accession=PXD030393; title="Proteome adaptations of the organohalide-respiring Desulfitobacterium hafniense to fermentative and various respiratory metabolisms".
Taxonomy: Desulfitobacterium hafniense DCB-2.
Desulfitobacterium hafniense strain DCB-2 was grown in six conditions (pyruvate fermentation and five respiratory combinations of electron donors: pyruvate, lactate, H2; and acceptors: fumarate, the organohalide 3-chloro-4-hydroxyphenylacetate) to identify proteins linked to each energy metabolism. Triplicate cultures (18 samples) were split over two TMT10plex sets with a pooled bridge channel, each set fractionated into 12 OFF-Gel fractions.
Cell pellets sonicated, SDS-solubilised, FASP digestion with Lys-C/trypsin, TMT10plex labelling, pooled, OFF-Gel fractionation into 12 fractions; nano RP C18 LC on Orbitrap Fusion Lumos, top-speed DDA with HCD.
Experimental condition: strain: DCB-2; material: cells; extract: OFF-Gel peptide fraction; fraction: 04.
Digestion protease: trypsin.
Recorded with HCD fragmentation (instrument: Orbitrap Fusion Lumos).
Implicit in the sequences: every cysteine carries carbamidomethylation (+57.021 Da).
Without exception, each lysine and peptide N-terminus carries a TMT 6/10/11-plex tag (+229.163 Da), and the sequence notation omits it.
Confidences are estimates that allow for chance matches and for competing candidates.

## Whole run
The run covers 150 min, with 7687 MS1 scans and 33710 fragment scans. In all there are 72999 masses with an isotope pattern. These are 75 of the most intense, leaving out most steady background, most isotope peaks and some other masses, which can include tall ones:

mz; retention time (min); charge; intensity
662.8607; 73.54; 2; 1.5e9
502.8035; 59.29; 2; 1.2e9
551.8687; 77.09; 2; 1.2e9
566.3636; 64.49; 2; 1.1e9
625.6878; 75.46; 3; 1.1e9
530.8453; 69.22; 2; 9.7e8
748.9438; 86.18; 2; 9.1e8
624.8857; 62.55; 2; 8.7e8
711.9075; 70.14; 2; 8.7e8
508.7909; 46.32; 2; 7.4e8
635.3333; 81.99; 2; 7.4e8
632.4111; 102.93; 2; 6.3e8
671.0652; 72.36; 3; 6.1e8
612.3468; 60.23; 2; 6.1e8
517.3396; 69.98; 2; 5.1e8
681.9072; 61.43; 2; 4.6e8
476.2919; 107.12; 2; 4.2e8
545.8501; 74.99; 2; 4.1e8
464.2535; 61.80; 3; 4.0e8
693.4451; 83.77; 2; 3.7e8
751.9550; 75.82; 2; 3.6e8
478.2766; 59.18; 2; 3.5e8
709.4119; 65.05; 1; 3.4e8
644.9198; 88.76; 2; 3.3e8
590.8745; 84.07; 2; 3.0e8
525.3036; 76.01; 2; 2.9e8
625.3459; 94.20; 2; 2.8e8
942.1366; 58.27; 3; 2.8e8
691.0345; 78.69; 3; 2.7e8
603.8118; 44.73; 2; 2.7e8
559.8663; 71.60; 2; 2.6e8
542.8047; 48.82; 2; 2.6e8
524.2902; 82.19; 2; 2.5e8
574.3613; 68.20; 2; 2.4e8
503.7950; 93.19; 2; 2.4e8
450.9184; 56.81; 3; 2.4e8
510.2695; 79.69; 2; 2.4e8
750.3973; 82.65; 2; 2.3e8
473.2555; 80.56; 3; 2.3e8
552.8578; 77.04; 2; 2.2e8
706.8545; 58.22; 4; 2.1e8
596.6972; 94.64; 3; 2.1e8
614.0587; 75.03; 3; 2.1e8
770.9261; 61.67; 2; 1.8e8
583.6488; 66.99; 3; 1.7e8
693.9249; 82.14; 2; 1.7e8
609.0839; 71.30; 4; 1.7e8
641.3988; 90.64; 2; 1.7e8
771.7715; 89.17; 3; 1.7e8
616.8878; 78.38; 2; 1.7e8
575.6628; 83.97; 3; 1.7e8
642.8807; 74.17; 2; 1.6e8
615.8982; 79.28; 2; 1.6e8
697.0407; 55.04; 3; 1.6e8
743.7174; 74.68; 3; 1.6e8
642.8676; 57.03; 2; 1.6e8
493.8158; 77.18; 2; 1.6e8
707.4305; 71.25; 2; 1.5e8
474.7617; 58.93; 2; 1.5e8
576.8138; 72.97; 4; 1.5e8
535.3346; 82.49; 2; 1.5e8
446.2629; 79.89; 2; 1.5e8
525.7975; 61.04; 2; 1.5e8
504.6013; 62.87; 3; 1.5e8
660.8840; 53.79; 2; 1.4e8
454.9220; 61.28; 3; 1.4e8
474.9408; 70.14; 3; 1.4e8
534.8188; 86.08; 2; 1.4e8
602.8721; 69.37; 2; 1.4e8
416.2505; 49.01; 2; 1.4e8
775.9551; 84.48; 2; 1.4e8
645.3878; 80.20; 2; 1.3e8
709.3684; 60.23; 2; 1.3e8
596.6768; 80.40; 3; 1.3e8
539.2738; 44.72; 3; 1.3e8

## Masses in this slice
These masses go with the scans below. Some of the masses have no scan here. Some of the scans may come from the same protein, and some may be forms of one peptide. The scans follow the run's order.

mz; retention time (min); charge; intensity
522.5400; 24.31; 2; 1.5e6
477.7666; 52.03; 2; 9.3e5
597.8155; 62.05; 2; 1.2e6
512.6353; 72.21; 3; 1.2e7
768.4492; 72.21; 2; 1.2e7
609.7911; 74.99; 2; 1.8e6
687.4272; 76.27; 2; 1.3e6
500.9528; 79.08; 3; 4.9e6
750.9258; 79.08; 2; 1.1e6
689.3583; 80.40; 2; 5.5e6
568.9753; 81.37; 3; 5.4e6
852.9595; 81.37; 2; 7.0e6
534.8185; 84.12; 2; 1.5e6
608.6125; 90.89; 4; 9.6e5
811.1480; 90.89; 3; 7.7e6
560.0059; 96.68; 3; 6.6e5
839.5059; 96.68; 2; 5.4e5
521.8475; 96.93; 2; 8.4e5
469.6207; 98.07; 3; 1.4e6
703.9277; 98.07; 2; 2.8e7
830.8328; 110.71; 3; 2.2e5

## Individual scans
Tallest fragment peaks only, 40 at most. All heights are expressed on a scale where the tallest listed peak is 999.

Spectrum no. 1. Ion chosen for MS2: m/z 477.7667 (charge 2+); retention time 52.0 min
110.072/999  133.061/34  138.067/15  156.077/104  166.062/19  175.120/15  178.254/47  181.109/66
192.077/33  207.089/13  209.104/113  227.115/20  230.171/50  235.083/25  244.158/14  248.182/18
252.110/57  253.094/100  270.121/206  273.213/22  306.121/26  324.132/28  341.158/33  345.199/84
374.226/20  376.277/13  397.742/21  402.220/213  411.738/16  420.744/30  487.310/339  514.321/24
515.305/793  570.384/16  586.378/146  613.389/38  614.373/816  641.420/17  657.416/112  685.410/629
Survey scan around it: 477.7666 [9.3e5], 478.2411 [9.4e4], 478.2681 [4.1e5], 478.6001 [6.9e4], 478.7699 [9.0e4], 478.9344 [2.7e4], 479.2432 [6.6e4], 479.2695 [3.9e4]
Sequence: DGIVAHN (high, 99%)
Explained peaks:
110.072,imm(H)
133.061,y1
181.109,int(AH-CO)
209.104,int(AH)
230.171,whole tag
252.110,y2-H2O
253.094,y2-NH3
270.121,y2
324.132,y3-NH3
341.158,y3
345.199,b1
374.226,a2
402.220,b2
411.738,b6++
487.310,a3
515.305,b3
586.378,a4
614.373,b4
657.416,a5
685.410,b5

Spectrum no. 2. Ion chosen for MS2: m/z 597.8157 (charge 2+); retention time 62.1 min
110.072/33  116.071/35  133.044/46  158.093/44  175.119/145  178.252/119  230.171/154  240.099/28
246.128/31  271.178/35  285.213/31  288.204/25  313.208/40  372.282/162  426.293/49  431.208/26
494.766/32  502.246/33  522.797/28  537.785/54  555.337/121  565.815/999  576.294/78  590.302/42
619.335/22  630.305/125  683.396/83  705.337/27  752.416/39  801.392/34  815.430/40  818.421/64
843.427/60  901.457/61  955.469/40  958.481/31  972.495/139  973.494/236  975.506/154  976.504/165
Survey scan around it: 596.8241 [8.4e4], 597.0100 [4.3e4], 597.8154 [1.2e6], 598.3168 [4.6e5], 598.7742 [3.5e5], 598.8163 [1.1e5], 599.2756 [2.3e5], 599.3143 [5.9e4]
Sequence: M[Oxidation]IEQCLR (fairly high, 90%)
Explained peaks:
133.044,imm(C(cam))
158.093,y1-NH3
175.119,y1
230.171,whole tag
271.178,y2-NH3
288.204,y2
426.293,b2-CH4SO
431.208,y3-NH3
555.337,b3-CH4SO
565.815,parent-CH4SO++
576.294,y4
619.335,b3
683.396,b4-CH4SO
705.337,y5
801.392,y6-NH3
818.421,y6
843.427,b5-CH4SO

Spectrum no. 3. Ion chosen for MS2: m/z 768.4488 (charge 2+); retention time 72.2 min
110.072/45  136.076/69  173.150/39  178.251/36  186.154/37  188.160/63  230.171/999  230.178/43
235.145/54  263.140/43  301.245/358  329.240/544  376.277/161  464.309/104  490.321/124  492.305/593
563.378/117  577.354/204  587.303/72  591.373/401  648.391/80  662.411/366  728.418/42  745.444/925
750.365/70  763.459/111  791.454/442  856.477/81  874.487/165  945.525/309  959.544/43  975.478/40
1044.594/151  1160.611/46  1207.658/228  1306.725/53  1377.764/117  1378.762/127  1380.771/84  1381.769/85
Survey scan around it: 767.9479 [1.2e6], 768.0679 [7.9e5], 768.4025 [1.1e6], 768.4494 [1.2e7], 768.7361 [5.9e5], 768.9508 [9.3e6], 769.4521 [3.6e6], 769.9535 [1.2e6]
Sequence: VYVAEPASNK (high, 99%)
Explained peaks:
136.076,imm(Y)
230.171,whole tag
235.145,int(YV-CO)
263.140,int(YV)
301.245,a1
329.240,b1
376.277,y1
464.309,a2
490.321,y2
492.305,b2
563.378,a3
577.354,y3
591.373,b3
648.391,y4
662.411,b4
728.418,y5-NH3
745.444,y5
763.459,a5
791.454,b5
856.477,y6-H2O
874.487,y6
945.525,y7
959.544,b7
1044.594,y8
1160.611,b9
1207.658,y9

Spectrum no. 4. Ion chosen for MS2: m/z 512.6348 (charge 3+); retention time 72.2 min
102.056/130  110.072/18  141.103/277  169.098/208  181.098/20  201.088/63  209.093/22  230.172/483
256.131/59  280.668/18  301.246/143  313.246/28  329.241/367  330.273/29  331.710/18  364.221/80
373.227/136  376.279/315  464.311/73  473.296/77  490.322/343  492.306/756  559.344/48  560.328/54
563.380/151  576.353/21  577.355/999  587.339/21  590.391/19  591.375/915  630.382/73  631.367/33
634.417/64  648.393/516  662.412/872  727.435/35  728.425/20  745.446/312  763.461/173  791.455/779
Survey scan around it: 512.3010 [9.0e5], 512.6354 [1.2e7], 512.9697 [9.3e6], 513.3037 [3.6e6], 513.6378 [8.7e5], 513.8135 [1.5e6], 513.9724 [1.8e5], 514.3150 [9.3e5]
Same neutral mass as scan 3, at another charge and at about the same time. The peaks in common include scan 3's b3, b4, b5, y1, y2, y3, y4 and y5.
Sequence: VYVAEPASNK (high, 99%)
Explained peaks:
102.056,imm(E)
141.103,int(PA-CO)
169.098,int(PA)
201.088,int(AE)
230.172,whole tag
256.131,int(PAS)
280.668,y3-NH3++
301.246,a1
329.241,b1
364.221,y5-H2O++
373.227,y5++
376.279,y1
464.311,a2
473.296,y2-NH3
490.322,y2
492.306,b2
559.344,y3-H2O
560.328,y3-NH3
563.380,a3
577.355,y3
591.375,b3
630.382,y4-H2O
631.367,y4-NH3
634.417,a4
648.393,y4
662.412,b4
727.435,y5-H2O
728.425,y5-NH3
745.446,y5
763.461,a5
791.455,b5

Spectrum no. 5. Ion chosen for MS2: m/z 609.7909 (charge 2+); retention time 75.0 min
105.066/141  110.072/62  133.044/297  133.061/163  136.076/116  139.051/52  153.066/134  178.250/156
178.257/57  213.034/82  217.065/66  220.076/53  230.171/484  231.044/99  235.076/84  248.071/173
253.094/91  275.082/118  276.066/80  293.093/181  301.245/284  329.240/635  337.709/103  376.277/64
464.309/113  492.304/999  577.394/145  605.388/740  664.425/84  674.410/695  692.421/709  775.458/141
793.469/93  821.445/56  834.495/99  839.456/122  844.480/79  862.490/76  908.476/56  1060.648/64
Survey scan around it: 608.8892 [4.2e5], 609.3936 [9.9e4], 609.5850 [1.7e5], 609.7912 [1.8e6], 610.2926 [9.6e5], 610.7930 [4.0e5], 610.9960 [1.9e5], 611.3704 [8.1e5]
Sequence: VYLSM[Oxidation]SCN (high, 99%)
Explained peaks:
133.044,imm(C(cam))
133.061,y1
136.076,imm(Y)
217.065,int(SM[Oxidation]-H2O)
220.076,int(SC-CO)
230.171,whole tag
235.076,int(SM[Oxidation])
248.071,int(SC)
275.082,y2-H2O
276.066,y2-NH3
293.093,y2
301.245,a1
329.240,b1
464.309,a2
492.304,b2
577.394,a3
605.388,b3
664.425,a4
674.410,b4-H2O
692.421,b4
775.458,b5-CH4SO
821.445,b5-H2O
839.456,b5
862.490,b6-CH4SO
908.476,b6-H2O

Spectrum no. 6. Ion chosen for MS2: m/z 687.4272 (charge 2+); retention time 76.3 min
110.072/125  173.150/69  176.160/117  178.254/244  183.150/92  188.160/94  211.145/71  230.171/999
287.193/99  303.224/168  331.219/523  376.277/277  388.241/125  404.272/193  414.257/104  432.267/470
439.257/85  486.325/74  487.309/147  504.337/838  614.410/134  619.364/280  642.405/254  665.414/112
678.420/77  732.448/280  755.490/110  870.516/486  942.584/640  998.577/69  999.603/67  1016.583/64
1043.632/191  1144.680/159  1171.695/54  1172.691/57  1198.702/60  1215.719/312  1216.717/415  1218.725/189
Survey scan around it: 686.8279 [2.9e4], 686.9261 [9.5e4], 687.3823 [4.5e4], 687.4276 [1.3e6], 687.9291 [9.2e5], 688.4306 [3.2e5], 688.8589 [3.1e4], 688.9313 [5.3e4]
Sequence: TTPILDQK (high, 99%)
Explained peaks:
183.150,int(PI-CO)
211.145,int(PI)
230.171,whole tag
303.224,a1
331.219,b1
376.277,y1
404.272,a2
414.257,b2-H2O
432.267,b2
439.257,int(PILD)
486.325,y2-H2O
487.309,y2-NH3
504.337,y2
614.410,a4
619.364,y3
642.405,b4
678.420,parent-H2O++
732.448,y4
755.490,b5
870.516,b6
942.584,y6
998.577,b7
1043.632,y7

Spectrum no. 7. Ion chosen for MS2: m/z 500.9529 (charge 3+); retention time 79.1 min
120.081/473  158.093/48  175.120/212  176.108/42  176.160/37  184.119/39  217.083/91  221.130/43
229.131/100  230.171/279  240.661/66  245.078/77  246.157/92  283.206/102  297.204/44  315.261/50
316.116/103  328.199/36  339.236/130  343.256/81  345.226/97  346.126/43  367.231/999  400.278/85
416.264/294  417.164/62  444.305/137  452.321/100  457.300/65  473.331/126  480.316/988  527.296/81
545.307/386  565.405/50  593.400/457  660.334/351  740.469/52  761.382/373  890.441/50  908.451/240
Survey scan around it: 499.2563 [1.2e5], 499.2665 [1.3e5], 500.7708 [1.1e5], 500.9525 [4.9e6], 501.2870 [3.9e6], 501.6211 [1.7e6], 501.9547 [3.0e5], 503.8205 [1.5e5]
Sequence: HLLFTDEAVAR (high, 99%)
Explained peaks:
120.081,imm(F)
158.093,y1-NH3
175.120,y1
184.119,b1++
217.083,int(TD)
229.131,y2-NH3
230.171,whole tag
240.661,b2++
245.078,int(DE)
246.157,y2
297.204,b3++
316.116,int(DEA)
328.199,y3-NH3
339.236,a1
345.226,y3
346.126,int(TDE)
367.231,b1
416.264,y4
417.164,int(TDEA)
452.321,a2
480.316,b2
527.296,y5-H2O
545.307,y5
565.405,a3
593.400,b3
660.334,y6
740.469,b4
761.382,y7
890.441,y8-H2O
908.451,y8

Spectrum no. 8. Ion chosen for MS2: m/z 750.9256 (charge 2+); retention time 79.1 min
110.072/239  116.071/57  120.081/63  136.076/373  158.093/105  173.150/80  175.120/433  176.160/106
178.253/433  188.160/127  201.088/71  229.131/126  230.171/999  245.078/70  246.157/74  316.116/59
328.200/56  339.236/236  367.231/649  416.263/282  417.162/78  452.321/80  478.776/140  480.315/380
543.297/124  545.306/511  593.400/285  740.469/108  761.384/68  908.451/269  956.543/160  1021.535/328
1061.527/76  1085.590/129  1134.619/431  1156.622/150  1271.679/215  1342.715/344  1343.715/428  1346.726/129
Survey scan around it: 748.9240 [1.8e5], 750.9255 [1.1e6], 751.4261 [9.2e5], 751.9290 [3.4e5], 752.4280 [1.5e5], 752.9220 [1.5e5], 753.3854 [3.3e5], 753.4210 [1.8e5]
The same neutral mass as scan 7, in a different charge state and at about the same time. Recurring here: that scan's b3, b4, y1, y2, y4, y5, y7 and y8.
Sequence: HLLFTDEAVAR (high, 99%)
Explained peaks:
110.072,imm(H)
120.081,imm(F)
158.093,y1-NH3
175.120,y1
201.088,int(EA)
229.131,y2-NH3
230.171,whole tag
245.078,int(DE)
246.157,y2
316.116,int(DEA)
328.200,y3-NH3
339.236,a1
367.231,b1
416.263,y4
417.162,int(TDEA)
452.321,a2
478.776,b6++
480.315,b2
543.297,b7++
545.306,y5
593.400,b3
740.469,b4
761.384,y7
908.451,y8
956.543,b6
1021.535,y9
1085.590,b7
1134.619,y10
1156.622,b8

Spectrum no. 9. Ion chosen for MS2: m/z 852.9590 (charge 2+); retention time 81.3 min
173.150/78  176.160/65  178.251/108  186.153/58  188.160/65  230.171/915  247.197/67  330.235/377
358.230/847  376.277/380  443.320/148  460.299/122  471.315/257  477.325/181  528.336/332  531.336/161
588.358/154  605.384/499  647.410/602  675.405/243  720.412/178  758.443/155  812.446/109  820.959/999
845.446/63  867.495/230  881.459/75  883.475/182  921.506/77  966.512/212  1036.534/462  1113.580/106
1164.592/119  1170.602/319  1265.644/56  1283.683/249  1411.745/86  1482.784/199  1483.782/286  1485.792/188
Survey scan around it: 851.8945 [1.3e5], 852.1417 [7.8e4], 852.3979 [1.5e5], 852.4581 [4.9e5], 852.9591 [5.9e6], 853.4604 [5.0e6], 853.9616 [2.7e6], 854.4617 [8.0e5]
Sequence: QLGFM[Oxidation]YDQTK (high, 99%)
Explained peaks:
230.171,whole tag
330.235,a1
358.230,b1
376.277,y1
443.320,a2
460.299,y2-NH3
471.315,b2
477.325,y2
528.336,b3
588.358,y3-NH3
605.384,y3
647.410,a4
675.405,b4
720.412,y4
758.443,b5-CH4SO
820.959,parent-CH4SO++
883.475,y5
921.506,b6-CH4SO
966.512,y6-CH4SO
1036.534,b7-CH4SO
1113.580,y7-CH4SO
1164.592,b8-CH4SO
1170.602,y8-CH4SO
1265.644,b9-CH4SO
1283.683,y9-CH4SO

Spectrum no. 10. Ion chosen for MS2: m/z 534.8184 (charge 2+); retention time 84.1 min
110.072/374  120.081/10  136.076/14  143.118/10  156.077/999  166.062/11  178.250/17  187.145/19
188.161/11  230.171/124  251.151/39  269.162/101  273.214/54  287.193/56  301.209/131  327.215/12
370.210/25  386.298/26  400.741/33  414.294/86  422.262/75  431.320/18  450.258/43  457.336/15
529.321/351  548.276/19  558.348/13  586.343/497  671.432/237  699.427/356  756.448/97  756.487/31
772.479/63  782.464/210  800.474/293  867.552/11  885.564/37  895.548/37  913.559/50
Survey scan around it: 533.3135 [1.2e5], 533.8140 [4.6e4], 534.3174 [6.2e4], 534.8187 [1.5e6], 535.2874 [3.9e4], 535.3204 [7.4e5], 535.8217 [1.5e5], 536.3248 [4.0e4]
Sequence: ALDGITLH (high, 99%)
Explained peaks:
110.072,imm(H)
156.077,y1
230.171,whole tag
251.151,y2-H2O
269.162,y2
273.214,a1
301.209,b1
370.210,y3
386.298,a2
414.294,b2
529.321,b3
558.348,a4
586.343,b4
671.432,a5
699.427,b5
772.479,a6
782.464,b6-H2O
800.474,b6
885.564,a7
895.548,b7-H2O
913.559,b7

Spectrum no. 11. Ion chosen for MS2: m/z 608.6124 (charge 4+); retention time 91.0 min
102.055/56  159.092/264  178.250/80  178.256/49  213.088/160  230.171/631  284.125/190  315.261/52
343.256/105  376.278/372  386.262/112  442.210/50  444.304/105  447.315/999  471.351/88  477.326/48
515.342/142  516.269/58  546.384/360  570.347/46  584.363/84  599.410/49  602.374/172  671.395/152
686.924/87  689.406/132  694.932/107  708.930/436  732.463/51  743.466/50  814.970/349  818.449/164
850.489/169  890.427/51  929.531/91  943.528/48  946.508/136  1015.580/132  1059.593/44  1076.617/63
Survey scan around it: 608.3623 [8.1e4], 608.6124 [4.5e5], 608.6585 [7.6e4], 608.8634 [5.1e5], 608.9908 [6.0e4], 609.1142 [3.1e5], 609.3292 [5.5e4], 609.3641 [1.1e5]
Sequence: ITASSEQLKPDAWVAK (high, 99%)
Explained peaks:
102.055,imm(E)
159.092,imm(W)
213.088,int(PD)
230.171,whole tag
284.125,int(PDA)
315.261,a1
343.256,b1
376.278,y1
444.304,b2
447.315,y2
471.351,int(LK)
515.342,b3
546.384,y3
570.347,int(KPD)
584.363,b4-H2O
599.410,int(QLK)
602.374,b4
671.395,b5-H2O
686.924,y8++
689.406,b5
708.930,b9++
732.463,y4
743.466,y9++
814.970,b11++
818.449,b6
850.489,b12++
943.528,b13++
946.508,b7
1015.580,y7
1059.593,b8

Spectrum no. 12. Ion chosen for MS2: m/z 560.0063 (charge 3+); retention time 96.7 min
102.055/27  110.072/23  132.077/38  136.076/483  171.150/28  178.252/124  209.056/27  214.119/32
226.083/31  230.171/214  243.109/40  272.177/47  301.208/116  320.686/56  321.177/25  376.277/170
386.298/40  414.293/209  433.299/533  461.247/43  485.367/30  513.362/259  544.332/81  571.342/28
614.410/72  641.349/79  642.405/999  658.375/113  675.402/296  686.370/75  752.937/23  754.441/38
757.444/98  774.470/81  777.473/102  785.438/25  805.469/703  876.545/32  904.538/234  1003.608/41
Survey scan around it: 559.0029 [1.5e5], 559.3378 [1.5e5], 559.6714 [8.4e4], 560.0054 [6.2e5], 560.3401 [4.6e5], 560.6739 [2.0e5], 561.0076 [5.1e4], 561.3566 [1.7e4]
Sequence: ALVEYVVNQGK (high, 99%)
Explained peaks:
102.055,imm(E)
136.076,imm(Y)
214.119,int(VN)
230.171,whole tag
243.109,int(NQ)
301.208,b1
376.277,y1
386.298,a2
414.293,b2
433.299,y2
485.367,a3
513.362,b3
544.332,y3-NH3
614.410,a4
642.405,b4
658.375,y4-NH3
675.402,y4
757.444,y5-NH3
774.470,y5
777.473,a5
805.469,b5
876.545,a6
904.538,b6
1003.608,b7

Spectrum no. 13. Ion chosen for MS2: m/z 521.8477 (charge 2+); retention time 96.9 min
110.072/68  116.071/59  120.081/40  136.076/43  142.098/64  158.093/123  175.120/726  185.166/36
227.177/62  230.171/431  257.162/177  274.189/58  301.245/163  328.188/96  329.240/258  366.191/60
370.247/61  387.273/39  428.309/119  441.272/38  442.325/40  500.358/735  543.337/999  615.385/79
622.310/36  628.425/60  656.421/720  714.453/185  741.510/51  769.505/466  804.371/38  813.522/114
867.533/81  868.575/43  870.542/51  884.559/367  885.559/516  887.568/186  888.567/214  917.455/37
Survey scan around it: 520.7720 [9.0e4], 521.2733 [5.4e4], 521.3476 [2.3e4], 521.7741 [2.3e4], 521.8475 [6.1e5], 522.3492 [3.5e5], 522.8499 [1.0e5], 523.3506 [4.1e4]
Sequence: VVDLLVR (high, 99%)
Explained peaks:
158.093,y1-NH3
175.120,y1
227.177,int(LL)
230.171,whole tag
257.162,y2-NH3
274.189,y2
301.245,a1
328.188,int(VDL)
329.240,b1
370.247,y3-NH3
387.273,y3
428.309,b2
441.272,int(VDLL)
500.358,y4
543.337,b3
615.385,y5
628.425,a4
656.421,b4
714.453,y6
741.510,a5
769.505,b5
868.575,b6

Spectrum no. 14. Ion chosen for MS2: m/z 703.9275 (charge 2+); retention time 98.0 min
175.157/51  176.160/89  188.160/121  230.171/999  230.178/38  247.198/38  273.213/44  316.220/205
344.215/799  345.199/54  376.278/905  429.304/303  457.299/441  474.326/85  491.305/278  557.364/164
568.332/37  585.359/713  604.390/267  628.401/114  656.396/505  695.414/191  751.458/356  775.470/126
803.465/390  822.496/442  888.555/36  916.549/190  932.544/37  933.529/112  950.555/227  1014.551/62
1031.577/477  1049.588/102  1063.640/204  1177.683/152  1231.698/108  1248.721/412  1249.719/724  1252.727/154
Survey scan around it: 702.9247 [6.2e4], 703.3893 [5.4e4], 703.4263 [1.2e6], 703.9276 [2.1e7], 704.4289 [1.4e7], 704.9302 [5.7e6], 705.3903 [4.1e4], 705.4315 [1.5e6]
Sequence: NLQAFLDK (high, 99%)
Explained peaks:
230.171,whole tag
316.220,a1
344.215,b1
376.278,y1
429.304,a2
457.299,b2
491.305,y2
557.364,a3
568.332,b3-NH3
585.359,b3
604.390,y3
628.401,a4
656.396,b4
695.414,parent-NH3++
751.458,y4
775.470,a5
803.465,b5
822.496,y5
888.555,a6
916.549,b6
932.544,y6-H2O
933.529,y6-NH3
950.555,y6
1014.551,b7-NH3
1031.577,b7
1063.640,y7

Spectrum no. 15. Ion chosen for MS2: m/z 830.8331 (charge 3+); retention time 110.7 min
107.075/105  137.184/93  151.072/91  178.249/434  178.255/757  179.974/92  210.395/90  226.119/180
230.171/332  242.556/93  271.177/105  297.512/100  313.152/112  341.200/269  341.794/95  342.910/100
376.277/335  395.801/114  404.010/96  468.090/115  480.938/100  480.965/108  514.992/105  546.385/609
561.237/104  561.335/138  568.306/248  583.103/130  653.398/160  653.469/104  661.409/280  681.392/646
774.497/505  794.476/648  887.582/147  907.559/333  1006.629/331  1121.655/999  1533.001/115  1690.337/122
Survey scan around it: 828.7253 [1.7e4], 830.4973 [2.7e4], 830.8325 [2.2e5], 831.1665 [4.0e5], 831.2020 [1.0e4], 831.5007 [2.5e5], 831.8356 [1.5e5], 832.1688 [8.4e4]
Sequence: HSNLILVDPQSGLILDGLK (high, 99%)
Explained peaks:
226.119,int(PQ)
230.171,whole tag
313.152,int(PQS)
341.200,b4++
376.277,y1
546.385,y3
561.335,b8++
568.306,b3
653.398,a4
661.409,y4
681.392,b4
774.497,y5
794.476,b5
887.582,y6
907.559,b6
1006.629,b7
1121.655,b8

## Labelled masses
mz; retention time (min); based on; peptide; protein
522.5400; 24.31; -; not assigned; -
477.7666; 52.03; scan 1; DGIVAHN; 4Fe-4S ferredoxin iron-sulfur binding domain protein (B8G2M8)
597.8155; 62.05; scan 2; M[Oxidation]IEQCLR; Phage shock protein A, PspA (B8G037)
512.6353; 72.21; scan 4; VYVAEPASNK; 4Fe-4S ferredoxin iron-sulfur binding domain protein (B8G2M8)
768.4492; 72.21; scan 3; VYVAEPASNK; 4Fe-4S ferredoxin iron-sulfur binding domain protein (B8G2M8)
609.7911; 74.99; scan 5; VYLSM[Oxidation]SCN; 4Fe-4S ferredoxin iron-sulfur binding domain protein (B8G2M8)
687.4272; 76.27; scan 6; TTPILDQK; pyrC
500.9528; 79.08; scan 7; HLLFTDEAVAR; pyrC
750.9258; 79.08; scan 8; HLLFTDEAVAR; pyrC
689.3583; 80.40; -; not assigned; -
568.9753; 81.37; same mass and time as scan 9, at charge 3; QLGFM[Oxidation]YDQTK; 4Fe-4S ferredoxin iron-sulfur binding domain protein (B8G2M8)
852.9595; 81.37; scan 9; QLGFM[Oxidation]YDQTK; 4Fe-4S ferredoxin iron-sulfur binding domain protein (B8G2M8)
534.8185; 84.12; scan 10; ALDGITLH; rqcH
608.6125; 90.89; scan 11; ITASSEQLKPDAWVAK; Rhodanese domain protein (B8FP40)
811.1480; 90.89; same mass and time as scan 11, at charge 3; ITASSEQLKPDAWVAK; Rhodanese domain protein (B8FP40)
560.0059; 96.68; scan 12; ALVEYVVNQGK; pyrC
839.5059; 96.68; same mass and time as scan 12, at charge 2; ALVEYVVNQGK; pyrC
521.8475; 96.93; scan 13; VVDLLVR; rqcH
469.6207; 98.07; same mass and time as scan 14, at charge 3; NLQAFLDK; Rhodanese domain protein (B8FP40)
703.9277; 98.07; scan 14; NLQAFLDK; Rhodanese domain protein (B8FP40)
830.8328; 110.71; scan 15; HSNLILVDPQSGLILDGLK; rqcH

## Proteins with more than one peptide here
- Scans 1, 3, 4, 5 and 9: 4 peptides of 4Fe-4S ferredoxin iron-sulfur binding domain protein (Dhaf_3360, B8G2M8). These scans cover residues 50-59, 85-102 and 124-130 of its 224 residues.
- Scans 6, 7, 8 and 12: 3 peptides of Dihydroorotase (pyrC, B8FT12). These scans cover residues 103-121 and 268-278 of its 434 residues.
- Scans 10, 13 and 15: 3 peptides of Rqc2 homolog RqcH (rqcH, B8FSE3). These scans cover residues 2-9, 126-144 and 193-199 of its 652 residues.
- Scans 11 and 14: 2 peptides of Rhodanese domain protein (Dhaf_1513, B8FP40). These scans cover residues 149-156 and 181-196 of its 298 residues.